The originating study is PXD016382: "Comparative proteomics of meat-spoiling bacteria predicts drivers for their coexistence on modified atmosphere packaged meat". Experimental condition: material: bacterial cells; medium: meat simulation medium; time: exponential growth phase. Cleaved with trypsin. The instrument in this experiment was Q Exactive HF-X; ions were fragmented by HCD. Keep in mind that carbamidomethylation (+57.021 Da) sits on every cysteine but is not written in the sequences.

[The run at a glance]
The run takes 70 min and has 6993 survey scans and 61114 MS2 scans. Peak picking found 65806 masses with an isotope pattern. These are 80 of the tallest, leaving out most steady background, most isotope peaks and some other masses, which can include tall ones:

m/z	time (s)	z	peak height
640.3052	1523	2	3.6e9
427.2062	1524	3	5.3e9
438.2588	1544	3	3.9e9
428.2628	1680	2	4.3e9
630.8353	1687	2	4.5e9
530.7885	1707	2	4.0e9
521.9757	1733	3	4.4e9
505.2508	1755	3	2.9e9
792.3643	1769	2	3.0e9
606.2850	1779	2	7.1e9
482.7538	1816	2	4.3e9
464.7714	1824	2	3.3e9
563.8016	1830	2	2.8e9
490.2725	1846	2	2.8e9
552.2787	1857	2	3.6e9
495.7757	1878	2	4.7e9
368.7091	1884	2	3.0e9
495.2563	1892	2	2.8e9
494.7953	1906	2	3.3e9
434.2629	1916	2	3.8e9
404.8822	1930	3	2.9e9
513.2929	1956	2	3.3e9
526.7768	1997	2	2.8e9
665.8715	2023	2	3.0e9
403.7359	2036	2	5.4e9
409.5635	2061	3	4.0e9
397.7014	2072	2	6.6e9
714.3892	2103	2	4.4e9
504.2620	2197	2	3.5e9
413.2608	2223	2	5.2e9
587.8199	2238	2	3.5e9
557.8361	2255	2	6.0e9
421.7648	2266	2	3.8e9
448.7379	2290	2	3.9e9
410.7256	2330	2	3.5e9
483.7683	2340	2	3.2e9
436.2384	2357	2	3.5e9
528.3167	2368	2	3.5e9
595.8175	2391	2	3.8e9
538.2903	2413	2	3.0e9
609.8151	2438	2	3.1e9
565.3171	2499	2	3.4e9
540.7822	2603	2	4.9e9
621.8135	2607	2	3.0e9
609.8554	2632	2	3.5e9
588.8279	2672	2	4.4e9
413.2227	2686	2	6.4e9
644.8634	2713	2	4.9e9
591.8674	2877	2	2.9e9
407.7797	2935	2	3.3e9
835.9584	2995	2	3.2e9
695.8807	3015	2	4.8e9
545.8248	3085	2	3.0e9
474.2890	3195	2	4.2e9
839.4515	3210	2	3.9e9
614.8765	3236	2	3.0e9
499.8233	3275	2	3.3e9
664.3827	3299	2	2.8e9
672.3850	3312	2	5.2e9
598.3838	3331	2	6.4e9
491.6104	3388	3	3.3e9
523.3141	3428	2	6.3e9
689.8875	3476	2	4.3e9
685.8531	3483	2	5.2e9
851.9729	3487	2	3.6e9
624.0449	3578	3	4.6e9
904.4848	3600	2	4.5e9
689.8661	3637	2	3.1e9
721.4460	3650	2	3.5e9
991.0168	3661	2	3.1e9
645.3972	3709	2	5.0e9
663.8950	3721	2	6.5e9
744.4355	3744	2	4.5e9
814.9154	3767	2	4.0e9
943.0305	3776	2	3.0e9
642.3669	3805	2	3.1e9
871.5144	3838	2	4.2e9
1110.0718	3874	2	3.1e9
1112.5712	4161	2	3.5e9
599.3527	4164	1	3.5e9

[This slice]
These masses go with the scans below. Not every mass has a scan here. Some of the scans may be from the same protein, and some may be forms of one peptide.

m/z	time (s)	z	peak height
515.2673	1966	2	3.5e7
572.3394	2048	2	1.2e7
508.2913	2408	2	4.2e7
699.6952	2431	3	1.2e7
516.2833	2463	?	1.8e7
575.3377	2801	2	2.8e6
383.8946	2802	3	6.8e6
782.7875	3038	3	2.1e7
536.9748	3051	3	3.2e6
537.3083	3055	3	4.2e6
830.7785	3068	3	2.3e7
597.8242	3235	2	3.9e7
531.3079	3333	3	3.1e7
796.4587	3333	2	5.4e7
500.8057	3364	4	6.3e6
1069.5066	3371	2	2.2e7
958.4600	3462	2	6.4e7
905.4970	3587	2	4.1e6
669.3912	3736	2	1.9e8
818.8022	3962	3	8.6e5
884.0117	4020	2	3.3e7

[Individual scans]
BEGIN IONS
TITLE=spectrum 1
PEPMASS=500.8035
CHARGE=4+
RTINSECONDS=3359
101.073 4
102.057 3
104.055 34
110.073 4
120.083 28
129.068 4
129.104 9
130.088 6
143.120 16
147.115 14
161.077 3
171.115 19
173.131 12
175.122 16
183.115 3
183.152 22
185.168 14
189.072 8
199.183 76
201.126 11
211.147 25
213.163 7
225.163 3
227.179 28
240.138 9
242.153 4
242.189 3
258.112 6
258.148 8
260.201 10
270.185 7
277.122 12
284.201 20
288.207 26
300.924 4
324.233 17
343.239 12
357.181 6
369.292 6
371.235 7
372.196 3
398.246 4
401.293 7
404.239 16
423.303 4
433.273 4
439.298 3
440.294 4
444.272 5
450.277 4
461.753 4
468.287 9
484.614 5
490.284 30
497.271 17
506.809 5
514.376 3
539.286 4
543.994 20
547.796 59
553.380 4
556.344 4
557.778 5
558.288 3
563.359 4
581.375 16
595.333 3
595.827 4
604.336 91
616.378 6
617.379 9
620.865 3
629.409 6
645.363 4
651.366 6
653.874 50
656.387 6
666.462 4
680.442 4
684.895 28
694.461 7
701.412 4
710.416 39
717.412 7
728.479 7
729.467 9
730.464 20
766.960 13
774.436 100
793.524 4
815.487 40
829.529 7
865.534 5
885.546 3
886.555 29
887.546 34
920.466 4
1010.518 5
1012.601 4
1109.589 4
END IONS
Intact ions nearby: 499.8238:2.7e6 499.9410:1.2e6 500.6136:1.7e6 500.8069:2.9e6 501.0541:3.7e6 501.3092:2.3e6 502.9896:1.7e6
Candidate peptides:
#1 LSGIPLLVLTADRPHELR, confident
Protein: 2-succinyl-5-enolpyruvyl-6-hydroxy-3-cyclohexene-1-carboxylate synthase (menD, A0A7Z8CZF7)
Assignments: 175.122 y1, 288.207 y2, 651.366 y5, 404.239 y6^2+, 461.753 y7^2+, 497.271 y8^2+, 547.796 y9^2+, 604.336 y10^2+, 653.874 y11^2+, 710.416 y12^2+, 766.960 y13^2+, 815.487 y14^2+, 543.994 y14^3+, 201.126 b2, 258.148 b3, 371.235 b4, 468.287 b5, 581.375 b6, 694.461 b7, 793.524 b8, 539.286 y9-NH3^2+, 595.333 y10-H2O^2+, 595.827 y10-NH3^2+, 645.363 y11-NH3^2+, 701.412 y12-H2O^2+, 183.115 b2-H2O, 240.138 b3-H2O, 450.277 b5-H2O, 563.359 b6-H2O, 173.131 a2, 343.239 a4, 440.294 a5, 553.380 a6, 666.462 a7, 324.233 int IPL, 423.303 int PLLV, 102.057 imm. E, 110.073 imm. H
Likely also present: LLGLNPFAR, charge 2, m/z 500.81; its peaks: 227.179 b2, 284.201 b3, 490.284 y4, 717.412 y6, 774.436 y7

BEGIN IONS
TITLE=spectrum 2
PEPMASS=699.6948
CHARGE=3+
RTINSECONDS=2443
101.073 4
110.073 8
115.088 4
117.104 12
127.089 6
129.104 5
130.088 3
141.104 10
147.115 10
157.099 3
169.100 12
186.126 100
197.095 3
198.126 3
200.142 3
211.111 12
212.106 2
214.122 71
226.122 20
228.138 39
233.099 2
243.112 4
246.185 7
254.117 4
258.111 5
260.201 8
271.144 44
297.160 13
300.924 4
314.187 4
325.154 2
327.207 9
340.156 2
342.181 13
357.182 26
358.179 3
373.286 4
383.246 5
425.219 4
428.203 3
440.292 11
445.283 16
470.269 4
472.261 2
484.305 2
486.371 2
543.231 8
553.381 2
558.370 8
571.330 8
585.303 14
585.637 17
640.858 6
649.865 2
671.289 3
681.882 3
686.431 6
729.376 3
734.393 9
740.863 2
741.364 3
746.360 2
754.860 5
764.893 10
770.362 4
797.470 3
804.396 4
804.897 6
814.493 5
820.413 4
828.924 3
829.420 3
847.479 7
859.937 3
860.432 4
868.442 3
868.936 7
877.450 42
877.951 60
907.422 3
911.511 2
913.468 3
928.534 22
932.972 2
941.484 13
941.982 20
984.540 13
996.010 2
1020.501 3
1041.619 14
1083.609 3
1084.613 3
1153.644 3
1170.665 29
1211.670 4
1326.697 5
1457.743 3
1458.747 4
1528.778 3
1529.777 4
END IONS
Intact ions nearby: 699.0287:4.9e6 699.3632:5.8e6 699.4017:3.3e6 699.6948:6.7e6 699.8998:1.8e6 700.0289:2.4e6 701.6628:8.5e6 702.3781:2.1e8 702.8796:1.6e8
Candidate peptides:
#1 NVGAPQAMDQVHLYSTHVK isolated at M+2, fairly confident
Protein: 2-succinyl-5-enolpyruvyl-6-hydroxy-3-cyclohexene-1-carboxylate synthase (menD, A0A7Z8CZF7)
Assignments: 147.115 y1, 246.185 y2, 383.246 y3, 571.330 y5, 734.393 y6, 847.479 y7, 984.540 y8, 1083.609 y9, 1211.670 y10, 1326.697 y11, 1457.743 y12, 729.376 y12^2+, 1528.778 y13, 764.893 y13^2+, 828.924 y14^2+, 877.450 y15^2+, 941.484 y17^2+, 214.122 b2, 271.144 b3, 342.181 b4, 129.104 y1-H2O, 130.088 y1-NH3, 820.413 y14-NH3^2+, 868.442 y15-H2O^2+, 868.936 y15-NH3^2+, 932.972 y17-NH3^2+, 197.095 b2-NH3, 254.117 b3-NH3, 325.154 b4-NH3, 186.126 a2, 314.187 a4, 141.104 int AP-CO, 157.099 int VG, 169.100 int AP, 198.126 int PQ-CO, 200.142 int QV-CO, 226.122 int PQ, 228.138 int QV, 297.160 int APQ, 425.219 int STHV, 428.203 int PQAM, 543.231 int PQAMD, 671.289 int PQAMDQ, 101.073 imm. Q, 110.073 imm. H, 829.420 y14^2+ isotope, 877.951 y15^2+ isotope, 941.982 y17^2+ isotope, 1084.613 y9 isotope, 1458.747 y12 isotope, 1529.777 y13 isotope

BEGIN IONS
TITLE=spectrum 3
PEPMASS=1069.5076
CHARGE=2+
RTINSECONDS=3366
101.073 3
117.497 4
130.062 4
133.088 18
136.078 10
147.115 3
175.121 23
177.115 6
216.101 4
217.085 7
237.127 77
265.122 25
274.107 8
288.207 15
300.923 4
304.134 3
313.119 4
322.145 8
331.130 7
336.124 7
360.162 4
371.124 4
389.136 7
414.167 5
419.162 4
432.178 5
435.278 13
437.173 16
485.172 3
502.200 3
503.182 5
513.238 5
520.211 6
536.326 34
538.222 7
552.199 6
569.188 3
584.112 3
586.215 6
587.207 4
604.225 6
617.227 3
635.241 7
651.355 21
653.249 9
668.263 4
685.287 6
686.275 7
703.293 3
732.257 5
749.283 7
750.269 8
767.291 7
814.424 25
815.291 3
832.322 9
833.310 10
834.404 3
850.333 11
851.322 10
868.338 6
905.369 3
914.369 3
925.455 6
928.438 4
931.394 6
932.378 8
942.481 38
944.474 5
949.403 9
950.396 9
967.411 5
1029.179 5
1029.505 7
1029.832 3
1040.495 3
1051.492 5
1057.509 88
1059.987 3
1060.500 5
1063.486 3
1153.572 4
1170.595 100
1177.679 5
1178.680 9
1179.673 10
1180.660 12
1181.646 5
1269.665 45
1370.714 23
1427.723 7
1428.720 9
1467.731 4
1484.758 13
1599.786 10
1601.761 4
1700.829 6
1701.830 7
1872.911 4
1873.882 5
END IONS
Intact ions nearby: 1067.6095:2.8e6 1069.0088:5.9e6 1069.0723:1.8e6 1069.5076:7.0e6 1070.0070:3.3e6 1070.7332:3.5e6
Candidate peptides:
#1 TYGDTDNTVIDQYDTFLR isolated at M+1, fairly confident
Assignments: 175.121 y1, 288.207 y2, 435.278 y3, 536.326 y4, 651.355 y5, 814.424 y6, 942.481 y7, 1057.509 y8, 1170.595 y9, 1269.665 y10, 1370.714 y11, 1484.758 y12, 1599.786 y13, 1700.829 y14, 265.122 b2, 322.145 b3, 437.173 b4, 538.222 b5, 653.249 b6, 767.291 b7, 868.338 b8, 967.411 b9, 925.455 y7-NH3, 1153.572 y9-NH3, 1467.731 y12-NH3, 928.438 y16-NH3^2+, 304.134 b3-H2O, 419.162 b4-H2O, 520.211 b5-H2O, 635.241 b6-H2O, 749.283 b7-H2O, 750.269 b7-NH3, 850.333 b8-H2O, 851.322 b8-NH3, 949.403 b9-H2O, 237.127 a2, 1060.500 precursor-NH3^2+, 216.101 int NT, 217.085 int DT, 274.107 int GDT, 313.119 int TDN-H2O, 331.130 int TDN, 336.124 int YGD, 389.136 int GDTD, 432.178 int TDNT, 101.073 imm. Q, 136.078 imm. Y, 1701.830 y14 isotope

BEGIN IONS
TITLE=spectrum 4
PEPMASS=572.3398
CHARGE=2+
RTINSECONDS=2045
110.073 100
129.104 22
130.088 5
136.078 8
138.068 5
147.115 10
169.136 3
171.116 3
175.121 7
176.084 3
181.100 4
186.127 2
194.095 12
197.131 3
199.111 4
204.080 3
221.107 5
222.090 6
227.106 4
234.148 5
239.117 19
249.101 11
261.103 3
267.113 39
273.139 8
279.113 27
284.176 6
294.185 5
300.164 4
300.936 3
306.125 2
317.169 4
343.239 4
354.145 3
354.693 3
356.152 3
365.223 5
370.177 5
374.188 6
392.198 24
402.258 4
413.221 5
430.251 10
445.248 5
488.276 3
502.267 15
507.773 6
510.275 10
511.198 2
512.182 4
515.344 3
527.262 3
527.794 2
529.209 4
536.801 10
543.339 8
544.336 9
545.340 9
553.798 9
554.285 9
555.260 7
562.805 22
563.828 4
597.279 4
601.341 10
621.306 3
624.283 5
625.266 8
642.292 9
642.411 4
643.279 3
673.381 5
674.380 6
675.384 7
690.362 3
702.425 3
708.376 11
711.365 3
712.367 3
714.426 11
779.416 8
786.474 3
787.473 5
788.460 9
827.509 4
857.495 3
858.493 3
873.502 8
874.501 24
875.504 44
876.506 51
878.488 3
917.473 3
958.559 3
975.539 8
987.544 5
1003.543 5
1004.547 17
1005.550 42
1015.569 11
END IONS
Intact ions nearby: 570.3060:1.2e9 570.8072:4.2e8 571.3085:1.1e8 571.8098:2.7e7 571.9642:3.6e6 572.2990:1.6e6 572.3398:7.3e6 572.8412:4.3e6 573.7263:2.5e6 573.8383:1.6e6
Candidate peptides:
#1 KGMIIVGPNSK, fairly confident
Protein: 2-succinyl-5-enolpyruvyl-6-hydroxy-3-cyclohexene-1-carboxylate synthase (menD, A0A7Z8CZF7)
Assignments: 147.115 y1, 234.148 y2, 445.248 y4, 502.267 y5, 601.341 y6, 714.426 y7, 827.509 y8, 958.559 y9, 1015.569 y10, 186.127 b2, 317.169 b3, 430.251 b4, 543.339 b5, 642.411 b6, 129.104 y1-H2O, 130.088 y1-NH3, 402.258 a4, 515.344 a5, 563.828 precursor-NH3^2+

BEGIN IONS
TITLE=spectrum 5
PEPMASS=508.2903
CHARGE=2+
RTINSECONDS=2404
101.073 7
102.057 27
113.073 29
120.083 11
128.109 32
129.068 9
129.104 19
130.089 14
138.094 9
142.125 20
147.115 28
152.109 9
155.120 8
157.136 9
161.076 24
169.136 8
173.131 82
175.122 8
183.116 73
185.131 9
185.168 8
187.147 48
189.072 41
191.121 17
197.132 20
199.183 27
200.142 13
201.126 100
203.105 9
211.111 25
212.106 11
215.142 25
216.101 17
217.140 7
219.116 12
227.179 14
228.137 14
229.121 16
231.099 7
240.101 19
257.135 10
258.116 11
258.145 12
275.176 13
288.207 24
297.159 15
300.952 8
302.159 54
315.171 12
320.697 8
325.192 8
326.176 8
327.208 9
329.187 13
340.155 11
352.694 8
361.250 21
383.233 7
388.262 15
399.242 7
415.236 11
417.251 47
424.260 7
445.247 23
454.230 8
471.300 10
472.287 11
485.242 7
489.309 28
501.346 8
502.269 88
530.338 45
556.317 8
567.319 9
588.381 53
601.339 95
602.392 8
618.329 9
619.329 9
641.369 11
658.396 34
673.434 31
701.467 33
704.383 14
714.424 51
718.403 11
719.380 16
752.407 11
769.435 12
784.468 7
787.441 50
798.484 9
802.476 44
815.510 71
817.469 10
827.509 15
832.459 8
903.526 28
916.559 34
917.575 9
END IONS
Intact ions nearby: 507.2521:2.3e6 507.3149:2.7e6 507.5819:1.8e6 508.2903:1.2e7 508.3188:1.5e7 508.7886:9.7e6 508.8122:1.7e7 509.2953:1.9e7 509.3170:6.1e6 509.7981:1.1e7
Compared with scan 4, this peptide measures about 128.10 Da lighter. Shared peaks include that scan's y1, y4, y5, y6, y7 and y8. Moved by the same mass: that scan's b3 to 189.072 (b2 here), b4 to 302.159 (b3 here).
Candidate peptides:
#1 GMIIVGPNSK, confident
Protein: 2-succinyl-5-enolpyruvyl-6-hydroxy-3-cyclohexene-1-carboxylate synthase (menD, A0A7Z8CZF7)
Assignments: 147.115 y1, 445.247 y4, 502.269 y5, 601.339 y6, 714.424 y7, 827.509 y8, 189.072 b2, 302.159 b3, 129.104 y1-H2O, 130.089 y1-NH3, 485.242 y5-NH3, 161.076 a2
Likely also present: VTNLVQTIK, charge 2, m/z 508.32; its peaks: 201.126 b2, 315.171 b3, 361.250 y3, 489.309 y4, 588.381 y5, 701.467 y6, 815.510 y7, 916.559 y8

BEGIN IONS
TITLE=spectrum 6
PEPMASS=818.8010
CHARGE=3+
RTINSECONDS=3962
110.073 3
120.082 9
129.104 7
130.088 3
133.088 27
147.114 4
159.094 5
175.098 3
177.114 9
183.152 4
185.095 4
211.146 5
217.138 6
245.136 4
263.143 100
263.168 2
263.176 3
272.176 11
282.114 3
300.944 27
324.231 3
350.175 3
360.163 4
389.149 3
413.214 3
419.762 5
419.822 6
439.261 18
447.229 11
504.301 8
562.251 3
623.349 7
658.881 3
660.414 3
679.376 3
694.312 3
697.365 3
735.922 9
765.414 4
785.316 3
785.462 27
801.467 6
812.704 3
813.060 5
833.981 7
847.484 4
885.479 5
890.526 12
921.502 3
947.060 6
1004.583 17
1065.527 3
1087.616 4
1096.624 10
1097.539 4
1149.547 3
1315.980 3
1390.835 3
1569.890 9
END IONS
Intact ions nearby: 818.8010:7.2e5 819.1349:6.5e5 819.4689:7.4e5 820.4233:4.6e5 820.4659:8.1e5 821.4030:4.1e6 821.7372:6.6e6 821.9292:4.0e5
Candidate peptides:
#1 GPVHLNFPLREPLVPILDPSPF, confident
Protein: 2-succinyl-5-enolpyruvyl-6-hydroxy-3-cyclohexene-1-carboxylate synthase (menD, A0A7Z8CZF7)
Assignments: 263.143 y2, 350.175 y3, 447.229 y4, 562.251 y5, 885.479 y8, 504.301 b5, 765.414 b7, 679.376 b12^2+, 735.922 b13^2+, 1569.890 b14, 785.462 b14^2+, 833.981 b15^2+, 890.526 b16^2+, 947.060 b17^2+, 1004.583 b18^2+, 1096.624 b20^2+, 1087.616 b20-H2O^2+, 183.152 int PL-CO, 185.095 int PS, 211.146 int PL, 324.231 int PIL, 439.261 int EPLV, 623.349 int PILDPS, 110.073 imm. H, 120.082 imm. F

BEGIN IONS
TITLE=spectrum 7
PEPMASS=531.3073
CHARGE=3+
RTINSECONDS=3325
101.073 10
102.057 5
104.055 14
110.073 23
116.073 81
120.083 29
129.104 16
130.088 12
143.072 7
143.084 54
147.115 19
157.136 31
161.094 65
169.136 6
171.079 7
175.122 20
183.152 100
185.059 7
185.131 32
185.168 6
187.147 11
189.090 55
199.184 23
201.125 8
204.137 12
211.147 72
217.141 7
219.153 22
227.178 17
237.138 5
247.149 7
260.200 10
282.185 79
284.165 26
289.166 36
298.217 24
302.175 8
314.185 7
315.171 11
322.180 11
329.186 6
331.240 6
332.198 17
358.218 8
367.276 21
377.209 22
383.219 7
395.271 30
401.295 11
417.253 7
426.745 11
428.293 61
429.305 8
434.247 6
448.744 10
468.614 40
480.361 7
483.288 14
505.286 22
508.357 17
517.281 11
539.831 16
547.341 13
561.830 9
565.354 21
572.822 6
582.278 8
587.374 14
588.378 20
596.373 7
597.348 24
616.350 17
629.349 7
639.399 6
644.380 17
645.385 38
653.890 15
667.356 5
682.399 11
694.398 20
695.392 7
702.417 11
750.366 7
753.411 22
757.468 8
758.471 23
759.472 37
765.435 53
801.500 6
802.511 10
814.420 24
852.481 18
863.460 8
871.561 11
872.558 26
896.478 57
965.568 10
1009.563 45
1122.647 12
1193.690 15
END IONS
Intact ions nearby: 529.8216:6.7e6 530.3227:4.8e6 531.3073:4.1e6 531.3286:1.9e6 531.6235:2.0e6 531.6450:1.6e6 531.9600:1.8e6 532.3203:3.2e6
Candidate peptides:
#1 STPLAILMAEHPALK, confident
Protein: 2-succinyl-5-enolpyruvyl-6-hydroxy-3-cyclohexene-1-carboxylate synthase (menD, A0A7Z8CZF7)
Assignments: 147.115 y1, 260.200 y2, 331.240 y3, 428.293 y4, 565.354 y5, 694.398 y6, 765.435 y7, 383.219 y7^2+, 896.478 y8, 448.744 y8^2+, 1009.563 y9, 505.286 y9^2+, 1122.647 y10, 561.830 y10^2+, 1193.690 y11, 597.348 y11^2+, 653.890 y12^2+, 702.417 y13^2+, 468.614 y13^3+, 189.090 b2, 129.104 y1-H2O, 130.088 y1-NH3, 171.079 b2-H2O, 161.094 a2, 282.185 int PLA, 298.217 int LAI, 395.271 int PLAI, 508.357 int PLAIL, 639.399 int PLAILM, 102.057 imm. E, 104.055 imm. M, 110.073 imm. H
Likely also present: STLINLLER, charge 2, m/z 529.82; its peaks: 175.122 y1, 302.175 b3, 417.253 y3, 644.380 y5, 757.468 y6

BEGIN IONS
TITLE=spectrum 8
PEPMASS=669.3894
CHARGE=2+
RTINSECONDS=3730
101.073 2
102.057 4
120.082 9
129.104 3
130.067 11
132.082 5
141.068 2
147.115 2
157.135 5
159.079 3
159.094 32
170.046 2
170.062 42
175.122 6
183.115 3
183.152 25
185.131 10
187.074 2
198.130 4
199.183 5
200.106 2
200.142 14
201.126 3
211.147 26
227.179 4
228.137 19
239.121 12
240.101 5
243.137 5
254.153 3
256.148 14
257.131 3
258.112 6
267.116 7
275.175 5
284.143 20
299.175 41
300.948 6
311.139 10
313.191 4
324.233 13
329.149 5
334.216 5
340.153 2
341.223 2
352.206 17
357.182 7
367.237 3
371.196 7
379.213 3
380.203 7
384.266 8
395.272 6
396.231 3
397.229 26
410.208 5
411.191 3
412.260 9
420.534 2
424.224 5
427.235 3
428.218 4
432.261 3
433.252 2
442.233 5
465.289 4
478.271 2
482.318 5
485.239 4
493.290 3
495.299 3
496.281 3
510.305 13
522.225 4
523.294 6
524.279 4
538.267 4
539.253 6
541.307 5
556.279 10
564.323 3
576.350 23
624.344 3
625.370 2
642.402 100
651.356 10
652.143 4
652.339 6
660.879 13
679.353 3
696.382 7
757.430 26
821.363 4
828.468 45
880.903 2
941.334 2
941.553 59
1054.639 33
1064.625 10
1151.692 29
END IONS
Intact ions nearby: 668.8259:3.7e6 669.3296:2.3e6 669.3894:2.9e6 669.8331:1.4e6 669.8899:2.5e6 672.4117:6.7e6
Candidate peptides:
#1 WPILADPLSGLR, confident
Protein: 2-succinyl-5-enolpyruvyl-6-hydroxy-3-cyclohexene-1-carboxylate synthase (menD, A0A7Z8CZF7)
Assignments: 175.122 y1, 432.261 y4, 642.402 y6, 757.430 y7, 828.468 y8, 941.553 y9, 1054.639 y10, 1151.692 y11, 576.350 y11^2+, 284.143 b2, 397.229 b3, 696.382 b6, 625.370 y6-NH3, 313.191 y6-NH3^2+, 256.148 a2, 660.879 precursor-NH3^2+, 157.135 int LA-CO, 159.079 int AD-CO, 183.115 int LS-H2O, 183.152 int PI-CO, 185.131 int LA, 187.074 int AD, 199.183 int IL-CO, 201.126 int LS, 211.147 int PI, 227.179 int IL, 324.233 int PIL, 395.272 int PILA, 159.094 imm. W

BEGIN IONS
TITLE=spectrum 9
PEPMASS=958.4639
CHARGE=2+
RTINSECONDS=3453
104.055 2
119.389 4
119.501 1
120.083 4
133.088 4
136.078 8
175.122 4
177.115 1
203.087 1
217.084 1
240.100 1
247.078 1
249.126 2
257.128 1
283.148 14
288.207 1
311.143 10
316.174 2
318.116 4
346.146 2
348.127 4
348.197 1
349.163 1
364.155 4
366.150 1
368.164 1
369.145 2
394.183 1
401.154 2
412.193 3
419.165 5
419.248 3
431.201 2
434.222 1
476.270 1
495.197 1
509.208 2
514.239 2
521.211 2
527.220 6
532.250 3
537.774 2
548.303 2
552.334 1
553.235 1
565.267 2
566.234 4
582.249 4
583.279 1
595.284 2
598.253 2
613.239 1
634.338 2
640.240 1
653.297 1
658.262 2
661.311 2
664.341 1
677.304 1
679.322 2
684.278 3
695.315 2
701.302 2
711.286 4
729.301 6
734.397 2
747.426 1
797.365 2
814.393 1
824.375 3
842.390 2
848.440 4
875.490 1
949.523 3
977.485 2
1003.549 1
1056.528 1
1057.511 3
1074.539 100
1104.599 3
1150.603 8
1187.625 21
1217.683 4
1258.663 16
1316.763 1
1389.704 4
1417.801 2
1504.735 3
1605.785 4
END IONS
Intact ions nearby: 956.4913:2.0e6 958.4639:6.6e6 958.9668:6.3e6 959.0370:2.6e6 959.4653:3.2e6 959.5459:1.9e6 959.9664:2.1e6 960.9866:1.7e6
Candidate peptides:
#1 YFTDMALPENSVEMLR, confident
Protein: 2-succinyl-5-enolpyruvyl-6-hydroxy-3-cyclohexene-1-carboxylate synthase (menD, A0A7Z8CZF7)
Assignments: 175.122 y1, 288.207 y2, 419.248 y3, 734.397 y6, 848.440 y7, 977.485 y8, 1074.539 y9, 537.774 y9^2+, 1187.625 y10, 1258.663 y11, 1389.704 y12, 1504.735 y13, 1605.785 y14, 311.143 b2, 412.193 b3, 527.220 b4, 658.262 b5, 729.301 b6, 842.390 b7, 1056.528 y9-H2O, 1057.511 y9-NH3, 394.183 b3-H2O, 509.208 b4-H2O, 711.286 b6-H2O, 824.375 b7-H2O, 283.148 a2, 701.302 a6, 814.393 a7, 203.087 int MA, 217.084 int TD, 247.078 int DM, 249.126 int FT, 316.174 int MAL, 318.116 int DMA, 346.146 int FTD-H2O, 348.127 int TDM, 364.155 int FTD, 419.165 int TDMA, 431.201 int DMAL, 495.197 int FTDM, 104.055 imm. M, 120.083 imm. F, 136.078 imm. Y

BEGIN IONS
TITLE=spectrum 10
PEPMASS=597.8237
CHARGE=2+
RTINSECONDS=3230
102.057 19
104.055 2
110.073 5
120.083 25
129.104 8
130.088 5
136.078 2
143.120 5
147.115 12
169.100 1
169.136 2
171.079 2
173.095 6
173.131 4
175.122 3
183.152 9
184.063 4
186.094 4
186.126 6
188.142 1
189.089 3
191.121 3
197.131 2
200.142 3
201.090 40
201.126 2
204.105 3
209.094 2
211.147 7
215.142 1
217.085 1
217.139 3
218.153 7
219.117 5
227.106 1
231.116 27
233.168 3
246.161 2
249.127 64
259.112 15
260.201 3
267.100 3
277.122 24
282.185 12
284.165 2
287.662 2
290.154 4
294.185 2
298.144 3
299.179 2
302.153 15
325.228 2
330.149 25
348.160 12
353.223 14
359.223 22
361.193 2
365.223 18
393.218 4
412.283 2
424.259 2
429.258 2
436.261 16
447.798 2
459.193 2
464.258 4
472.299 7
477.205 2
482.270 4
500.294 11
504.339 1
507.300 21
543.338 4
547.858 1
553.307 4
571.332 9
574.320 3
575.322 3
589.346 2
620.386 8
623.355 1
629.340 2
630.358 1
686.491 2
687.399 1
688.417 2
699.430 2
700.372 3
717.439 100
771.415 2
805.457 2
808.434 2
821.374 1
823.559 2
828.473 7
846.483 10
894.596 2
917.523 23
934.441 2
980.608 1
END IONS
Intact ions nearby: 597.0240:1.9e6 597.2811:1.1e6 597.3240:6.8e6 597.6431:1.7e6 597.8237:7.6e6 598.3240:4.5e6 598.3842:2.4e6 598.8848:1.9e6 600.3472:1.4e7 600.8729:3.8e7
Candidate peptides:
#1 EFAEPLAAFAK isolated at M+1, confident
Protein: 2-succinyl-5-enolpyruvyl-6-hydroxy-3-cyclohexene-1-carboxylate synthase (menD, A0A7Z8CZF7)
Assignments: 147.115 y1, 218.153 y2, 365.223 y3, 436.261 y4, 507.300 y5, 620.386 y6, 717.439 y7, 359.223 y7^2+, 846.483 y8, 917.523 y9, 277.122 b2, 348.160 b3, 477.205 b4, 129.104 y1-H2O, 130.088 y1-NH3, 200.142 y2-H2O, 201.126 y2-NH3, 828.473 y8-H2O, 259.112 b2-H2O, 330.149 b3-H2O, 459.193 b4-H2O, 102.057 a1, 249.127 a2, 173.095 int AE-CO, 183.152 int PL-CO, 191.121 int FA-CO, 201.090 int AE, 209.094 int EP-H2O, 211.147 int PL, 219.117 int FA, 227.106 int EP, 282.185 int PLA, 290.154 int AAF, 298.144 int AEP, 353.223 int PLAA, 361.193 int AAFA, 500.294 int PLAAF, 571.332 int PLAAFA, 120.083 imm. F

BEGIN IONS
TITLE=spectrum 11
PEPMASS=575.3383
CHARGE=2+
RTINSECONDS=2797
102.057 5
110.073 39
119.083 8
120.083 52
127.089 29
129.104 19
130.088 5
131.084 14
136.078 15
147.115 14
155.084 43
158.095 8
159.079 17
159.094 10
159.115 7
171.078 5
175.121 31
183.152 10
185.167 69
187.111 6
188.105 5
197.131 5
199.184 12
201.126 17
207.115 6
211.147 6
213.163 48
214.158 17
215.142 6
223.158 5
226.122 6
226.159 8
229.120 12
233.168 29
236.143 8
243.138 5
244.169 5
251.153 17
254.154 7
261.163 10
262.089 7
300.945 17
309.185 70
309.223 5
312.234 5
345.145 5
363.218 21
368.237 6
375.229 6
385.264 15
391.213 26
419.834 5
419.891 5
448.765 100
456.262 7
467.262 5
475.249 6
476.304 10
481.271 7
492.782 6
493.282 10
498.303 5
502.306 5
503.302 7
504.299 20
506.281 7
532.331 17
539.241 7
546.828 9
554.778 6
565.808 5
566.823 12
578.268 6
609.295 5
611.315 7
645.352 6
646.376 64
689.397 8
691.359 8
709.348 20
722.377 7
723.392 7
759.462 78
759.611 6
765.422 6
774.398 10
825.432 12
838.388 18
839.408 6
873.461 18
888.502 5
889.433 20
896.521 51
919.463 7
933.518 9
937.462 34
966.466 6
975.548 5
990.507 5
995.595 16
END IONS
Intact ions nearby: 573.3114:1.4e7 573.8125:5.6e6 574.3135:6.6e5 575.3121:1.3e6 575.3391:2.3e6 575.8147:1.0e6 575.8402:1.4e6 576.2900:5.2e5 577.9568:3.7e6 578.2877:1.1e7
Candidate peptides:
#1 GPVHLNFPLR, confident
Protein: 2-succinyl-5-enolpyruvyl-6-hydroxy-3-cyclohexene-1-carboxylate synthase (menD, A0A7Z8CZF7)
Assignments: 175.121 y1, 385.264 y3, 532.331 y4, 646.376 y5, 759.462 y6, 896.521 y7, 448.765 y7^2+, 995.595 y8, 498.303 y8^2+, 546.828 y9^2+, 155.084 b2, 254.154 b3, 391.213 b4, 504.299 b5, 975.548 b9, 158.095 y1-NH3, 368.237 y3-NH3, 236.143 b3-H2O, 127.089 a2, 226.159 a3, 363.218 a4, 476.304 a5, 566.823 precursor-NH3^2+, 183.152 int PL-CO, 197.131 int PV, 211.147 int PL, 223.158 int HL-CO, 251.153 int HL, 110.073 imm. H, 120.083 imm. F
Likely also present: VIVEGINMM[Oxidation]K, charge 2, m/z 575.31; its peaks: 147.115 y1, 213.163 b2, 312.234 b3, 539.241 y4, 709.348 y6, 838.388 y7, 937.462 y8

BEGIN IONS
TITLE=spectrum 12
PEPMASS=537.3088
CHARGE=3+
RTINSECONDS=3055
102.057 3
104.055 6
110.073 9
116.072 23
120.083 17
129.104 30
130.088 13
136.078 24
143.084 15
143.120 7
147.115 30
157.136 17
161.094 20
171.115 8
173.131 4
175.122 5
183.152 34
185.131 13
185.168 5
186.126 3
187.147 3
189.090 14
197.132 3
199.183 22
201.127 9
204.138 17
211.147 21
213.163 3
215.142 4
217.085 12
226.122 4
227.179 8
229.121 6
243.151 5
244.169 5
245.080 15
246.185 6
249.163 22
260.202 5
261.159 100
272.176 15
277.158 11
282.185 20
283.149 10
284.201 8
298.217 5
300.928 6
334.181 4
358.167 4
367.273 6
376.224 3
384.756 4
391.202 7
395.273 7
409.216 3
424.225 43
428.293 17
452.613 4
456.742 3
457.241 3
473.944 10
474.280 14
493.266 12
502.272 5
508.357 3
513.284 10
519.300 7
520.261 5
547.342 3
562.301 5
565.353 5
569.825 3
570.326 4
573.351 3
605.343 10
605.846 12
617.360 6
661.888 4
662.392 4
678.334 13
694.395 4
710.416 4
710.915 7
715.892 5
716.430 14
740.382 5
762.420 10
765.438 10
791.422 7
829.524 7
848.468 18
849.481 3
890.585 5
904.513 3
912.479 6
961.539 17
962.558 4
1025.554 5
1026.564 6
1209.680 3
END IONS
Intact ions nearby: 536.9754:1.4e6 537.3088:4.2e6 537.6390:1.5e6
Candidate peptides:
#1 STPLAILM[Oxidation]AEHPALK isolated at M+2, confident
Protein: 2-succinyl-5-enolpyruvyl-6-hydroxy-3-cyclohexene-1-carboxylate synthase (menD, A0A7Z8CZF7)
Assignments: 147.115 y1, 260.202 y2, 428.293 y4, 565.353 y5, 694.395 y6, 765.438 y7, 912.479 y8, 456.742 y8^2+, 1025.554 y9, 513.284 y9^2+, 569.825 y10^2+, 1209.680 y11, 605.343 y11^2+, 661.888 y12^2+, 710.416 y13^2+, 473.944 y13^3+, 189.090 b2, 129.104 y1-H2O, 130.088 y1-NH3, 161.094 a2, 102.057 imm. E, 104.055 imm. M, 110.073 imm. H, 457.241 y8^2+ isotope, 474.280 y13^3+ isotope, 570.326 y10^2+ isotope, 605.846 y11^2+ isotope, 662.392 y12^2+ isotope, 710.915 y13^2+ isotope, 1026.564 y9 isotope

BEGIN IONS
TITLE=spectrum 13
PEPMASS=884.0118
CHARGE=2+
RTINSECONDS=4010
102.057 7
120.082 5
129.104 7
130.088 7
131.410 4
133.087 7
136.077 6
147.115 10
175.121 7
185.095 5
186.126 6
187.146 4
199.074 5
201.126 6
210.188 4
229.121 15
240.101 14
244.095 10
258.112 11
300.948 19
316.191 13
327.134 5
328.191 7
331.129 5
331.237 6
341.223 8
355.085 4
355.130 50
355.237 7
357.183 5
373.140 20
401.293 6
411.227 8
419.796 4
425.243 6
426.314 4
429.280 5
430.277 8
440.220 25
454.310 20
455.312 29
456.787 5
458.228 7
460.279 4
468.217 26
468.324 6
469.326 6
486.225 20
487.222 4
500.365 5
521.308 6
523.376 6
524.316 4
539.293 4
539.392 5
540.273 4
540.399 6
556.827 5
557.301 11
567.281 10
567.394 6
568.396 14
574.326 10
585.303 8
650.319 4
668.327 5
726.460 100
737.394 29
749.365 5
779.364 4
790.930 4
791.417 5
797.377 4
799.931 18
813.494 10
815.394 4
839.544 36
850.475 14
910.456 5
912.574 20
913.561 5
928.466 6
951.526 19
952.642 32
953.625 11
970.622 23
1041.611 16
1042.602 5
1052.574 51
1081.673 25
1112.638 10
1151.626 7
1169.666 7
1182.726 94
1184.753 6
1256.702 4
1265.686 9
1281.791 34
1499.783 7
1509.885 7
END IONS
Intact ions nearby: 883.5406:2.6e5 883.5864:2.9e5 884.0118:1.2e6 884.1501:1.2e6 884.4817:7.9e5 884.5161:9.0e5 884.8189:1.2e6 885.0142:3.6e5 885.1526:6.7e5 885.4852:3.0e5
Candidate peptides:
#1 EQDLVTELIPEVIIR, confident
Protein: 2-succinyl-5-enolpyruvyl-6-hydroxy-3-cyclohexene-1-carboxylate synthase (menD, A0A7Z8CZF7)
Assignments: 175.121 y1, 401.293 y3, 500.365 y4, 726.460 y6, 839.544 y7, 1081.673 y9, 1182.726 y10, 1281.791 y11, 258.112 b2, 373.140 b3, 486.225 b4, 815.394 b7, 928.466 b8, 240.101 b2-H2O, 355.130 b3-H2O, 468.217 b4-H2O, 567.281 b5-H2O, 668.327 b6-H2O, 797.377 b7-H2O, 910.456 b8-H2O, 102.057 a1, 458.228 a4, 201.126 int VT, 229.121 int DL, 244.095 int QD, 328.191 int DLV, 357.183 int QDL

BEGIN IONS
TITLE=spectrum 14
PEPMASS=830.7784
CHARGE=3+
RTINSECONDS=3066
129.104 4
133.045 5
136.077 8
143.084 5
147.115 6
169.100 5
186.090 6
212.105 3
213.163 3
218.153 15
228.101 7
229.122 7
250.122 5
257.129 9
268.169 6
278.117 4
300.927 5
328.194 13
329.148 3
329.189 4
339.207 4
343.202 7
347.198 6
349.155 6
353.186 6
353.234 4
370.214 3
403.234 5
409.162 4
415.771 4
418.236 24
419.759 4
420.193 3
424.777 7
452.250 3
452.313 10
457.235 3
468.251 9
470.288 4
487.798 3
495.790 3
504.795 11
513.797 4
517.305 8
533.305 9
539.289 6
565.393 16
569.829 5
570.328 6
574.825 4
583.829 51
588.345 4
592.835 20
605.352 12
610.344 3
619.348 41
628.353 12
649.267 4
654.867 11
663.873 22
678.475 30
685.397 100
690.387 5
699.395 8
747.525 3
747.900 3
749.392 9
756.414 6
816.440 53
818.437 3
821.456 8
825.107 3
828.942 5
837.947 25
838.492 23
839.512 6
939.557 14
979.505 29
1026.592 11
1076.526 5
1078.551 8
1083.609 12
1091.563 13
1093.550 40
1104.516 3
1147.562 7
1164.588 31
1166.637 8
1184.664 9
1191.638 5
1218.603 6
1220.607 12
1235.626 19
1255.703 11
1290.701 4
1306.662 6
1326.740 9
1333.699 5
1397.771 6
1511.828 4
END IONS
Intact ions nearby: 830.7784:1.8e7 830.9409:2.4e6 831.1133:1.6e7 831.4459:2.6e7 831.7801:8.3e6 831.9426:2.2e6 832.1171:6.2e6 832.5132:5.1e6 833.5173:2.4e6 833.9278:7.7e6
Candidate peptides:
#1 RPVVLLCTSGTAAANYMPAVAEAK, confident
Protein: 2-succinyl-5-enolpyruvyl-6-hydroxy-3-cyclohexene-1-carboxylate synthase (menD, A0A7Z8CZF7)
Assignments: 147.115 y1, 218.153 y2, 347.198 y3, 418.236 y4, 517.305 y5, 588.345 y6, 685.397 y7, 343.202 y7^2+, 816.440 y8, 979.505 y9, 1093.550 y10, 1164.588 y11, 1235.626 y12, 1306.662 y13, 353.234 b3, 565.393 b5, 678.475 b6, 419.759 b7^2+, 939.557 b8, 1026.592 b9, 513.797 b9^2+, 1083.609 b10, 1184.664 b11, 592.835 b11^2+, 1255.703 b12, 628.353 b12^2+, 1326.740 b13, 663.873 b13^2+, 1397.771 b14, 699.395 b14^2+, 1511.828 b15, 756.414 b15^2+, 837.947 b16^2+, 129.104 y1-H2O, 329.189 y3-H2O, 570.328 y6-H2O, 1076.526 y10-NH3, 1147.562 y11-NH3, 1218.603 y12-NH3, 504.795 b9-H2O^2+, 533.305 b10-H2O^2+, 583.829 b11-H2O^2+, 619.348 b12-H2O^2+, 654.867 b13-H2O^2+, 690.387 b14-H2O^2+, 747.900 b15-NH3^2+, 828.942 b16-H2O^2+, 825.107 precursor-NH3^3+, 143.084 int AA, 169.100 int PA, 186.090 int AN, 213.163 int VL, 250.122 int NY-CO, 257.129 int AAN, 268.169 int PAV, 278.117 int NY, 339.207 int PAVA, 349.155 int ANY, 409.162 int NYM, 420.193 int AANY, 468.251 int PAVAE, 539.289 int PAVAEA, 133.045 imm. C(cam), 136.077 imm. Y

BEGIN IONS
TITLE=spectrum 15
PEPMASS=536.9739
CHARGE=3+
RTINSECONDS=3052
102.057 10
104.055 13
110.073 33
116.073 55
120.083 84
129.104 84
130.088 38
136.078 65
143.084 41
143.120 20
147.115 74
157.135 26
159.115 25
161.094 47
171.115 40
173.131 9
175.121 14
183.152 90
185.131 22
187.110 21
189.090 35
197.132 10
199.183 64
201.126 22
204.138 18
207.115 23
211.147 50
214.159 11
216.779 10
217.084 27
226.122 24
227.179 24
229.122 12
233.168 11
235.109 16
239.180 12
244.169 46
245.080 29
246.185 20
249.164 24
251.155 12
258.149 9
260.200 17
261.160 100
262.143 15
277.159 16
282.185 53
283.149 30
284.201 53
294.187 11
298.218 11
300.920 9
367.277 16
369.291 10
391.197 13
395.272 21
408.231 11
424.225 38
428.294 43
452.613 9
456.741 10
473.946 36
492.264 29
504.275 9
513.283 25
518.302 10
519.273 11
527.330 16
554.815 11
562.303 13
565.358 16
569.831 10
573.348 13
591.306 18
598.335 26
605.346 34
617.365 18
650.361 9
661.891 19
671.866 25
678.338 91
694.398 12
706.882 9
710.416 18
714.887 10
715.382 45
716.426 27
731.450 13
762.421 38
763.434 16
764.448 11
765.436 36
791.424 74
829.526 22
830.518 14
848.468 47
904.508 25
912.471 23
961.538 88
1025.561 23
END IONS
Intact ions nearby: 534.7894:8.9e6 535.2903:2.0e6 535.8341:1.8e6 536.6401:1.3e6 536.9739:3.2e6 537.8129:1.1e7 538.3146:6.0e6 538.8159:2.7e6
Candidate peptides:
#1 STPLAILM[Oxidation]AEHPALK isolated at M+1, confident
Protein: 2-succinyl-5-enolpyruvyl-6-hydroxy-3-cyclohexene-1-carboxylate synthase (menD, A0A7Z8CZF7)
Assignments: 147.115 y1, 260.200 y2, 428.294 y4, 565.358 y5, 694.398 y6, 765.436 y7, 912.471 y8, 456.741 y8^2+, 1025.561 y9, 513.283 y9^2+, 569.831 y10^2+, 605.346 y11^2+, 661.891 y12^2+, 710.416 y13^2+, 473.946 y13^3+, 189.090 b2, 129.104 y1-H2O, 130.088 y1-NH3, 504.275 y9-H2O^2+, 573.348 y11-CH4SO^2+, 161.094 a2, 258.149 a3, 102.057 imm. E, 104.055 imm. M, 110.073 imm. H

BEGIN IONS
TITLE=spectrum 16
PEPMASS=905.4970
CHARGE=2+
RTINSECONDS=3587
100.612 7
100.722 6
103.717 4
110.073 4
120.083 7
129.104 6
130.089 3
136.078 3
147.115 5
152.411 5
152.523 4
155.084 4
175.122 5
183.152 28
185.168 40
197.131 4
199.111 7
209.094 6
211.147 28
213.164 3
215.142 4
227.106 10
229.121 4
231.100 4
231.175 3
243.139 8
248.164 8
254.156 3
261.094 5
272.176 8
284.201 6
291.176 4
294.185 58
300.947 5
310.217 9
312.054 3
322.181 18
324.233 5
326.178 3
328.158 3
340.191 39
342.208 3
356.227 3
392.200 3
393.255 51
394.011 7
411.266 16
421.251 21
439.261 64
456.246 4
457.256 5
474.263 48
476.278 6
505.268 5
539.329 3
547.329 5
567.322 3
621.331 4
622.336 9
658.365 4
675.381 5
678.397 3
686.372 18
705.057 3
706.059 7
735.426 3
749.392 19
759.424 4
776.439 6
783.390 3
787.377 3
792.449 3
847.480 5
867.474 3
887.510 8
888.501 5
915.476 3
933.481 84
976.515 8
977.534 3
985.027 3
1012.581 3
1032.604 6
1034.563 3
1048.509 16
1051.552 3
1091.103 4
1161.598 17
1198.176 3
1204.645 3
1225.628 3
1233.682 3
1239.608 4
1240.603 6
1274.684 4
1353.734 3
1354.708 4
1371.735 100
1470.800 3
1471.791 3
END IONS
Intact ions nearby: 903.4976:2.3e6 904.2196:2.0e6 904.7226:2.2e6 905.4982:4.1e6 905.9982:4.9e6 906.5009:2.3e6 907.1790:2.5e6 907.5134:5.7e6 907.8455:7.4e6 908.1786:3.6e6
Candidate peptides:
#1 EPLVPILDPSPFTQEK, confident
Protein: 2-succinyl-5-enolpyruvyl-6-hydroxy-3-cyclohexene-1-carboxylate synthase (menD, A0A7Z8CZF7)
Assignments: 147.115 y1, 505.268 y4, 749.392 y6, 933.481 y8, 1048.509 y9, 1161.598 y10, 1274.684 y11, 1371.735 y12, 686.372 y12^2+, 1470.800 y13, 792.449 y14^2+, 227.106 b2, 340.191 b3, 439.261 b4, 129.104 y1-H2O, 130.089 y1-NH3, 915.476 y8-H2O, 1353.734 y12-H2O, 1354.708 y12-NH3, 209.094 b2-H2O, 322.181 b3-H2O, 421.251 b4-H2O, 199.111 a2, 411.266 a4, 183.152 int PL-CO, 185.168 int LV-CO, 197.131 int VP, 211.147 int PL, 213.164 int LV, 229.121 int LD, 310.217 int PLV, 324.233 int PIL, 326.178 int LDP, 342.208 int ILD, 120.083 imm. F, 1471.791 y13 isotope

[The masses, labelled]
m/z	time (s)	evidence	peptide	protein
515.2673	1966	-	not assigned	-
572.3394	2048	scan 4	KGMIIVGPNSK	menD
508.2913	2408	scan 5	GMIIVGPNSK	menD
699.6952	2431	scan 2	NVGAPQAMDQVHLYSTHVK isolated at M+2	menD
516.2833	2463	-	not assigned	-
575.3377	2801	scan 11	GPVHLNFPLR	menD
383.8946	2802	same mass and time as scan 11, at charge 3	GPVHLNFPLR	menD
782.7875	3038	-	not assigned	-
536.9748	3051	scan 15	STPLAILM[Oxidation]AEHPALK isolated at M+1	menD
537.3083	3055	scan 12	STPLAILM[Oxidation]AEHPALK isolated at M+2	menD
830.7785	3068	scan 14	RPVVLLCTSGTAAANYMPAVAEAK	menD
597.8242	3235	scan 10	EFAEPLAAFAK isolated at M+1	menD
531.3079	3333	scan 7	STPLAILMAEHPALK	menD
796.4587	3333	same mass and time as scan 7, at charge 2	STPLAILMAEHPALK	menD
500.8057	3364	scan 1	LSGIPLLVLTADRPHELR	menD
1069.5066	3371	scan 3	TYGDTDNTVIDQYDTFLR isolated at M+1	-
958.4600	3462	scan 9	YFTDMALPENSVEMLR	menD
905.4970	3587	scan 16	EPLVPILDPSPFTQEK	menD
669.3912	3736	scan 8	WPILADPLSGLR	menD
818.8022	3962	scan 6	GPVHLNFPLREPLVPILDPSPF	menD
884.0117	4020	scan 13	EQDLVTELIPEVIIR	menD

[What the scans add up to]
- Scans 1, 2, 4, 5, 6, 7, 8, 9, 10, 11, 12, 13, 14, 15 and 16: 13 peptides of 2-succinyl-5-enolpyruvyl-6-hydroxy-3-cyclohexene-1-carboxylate synthase (menD, A0A7Z8CZF7). These scans cover residues 35-49, 72-148, 167-192, 222-232, 234-244, 248-259 and 278-292 of its 581 residues.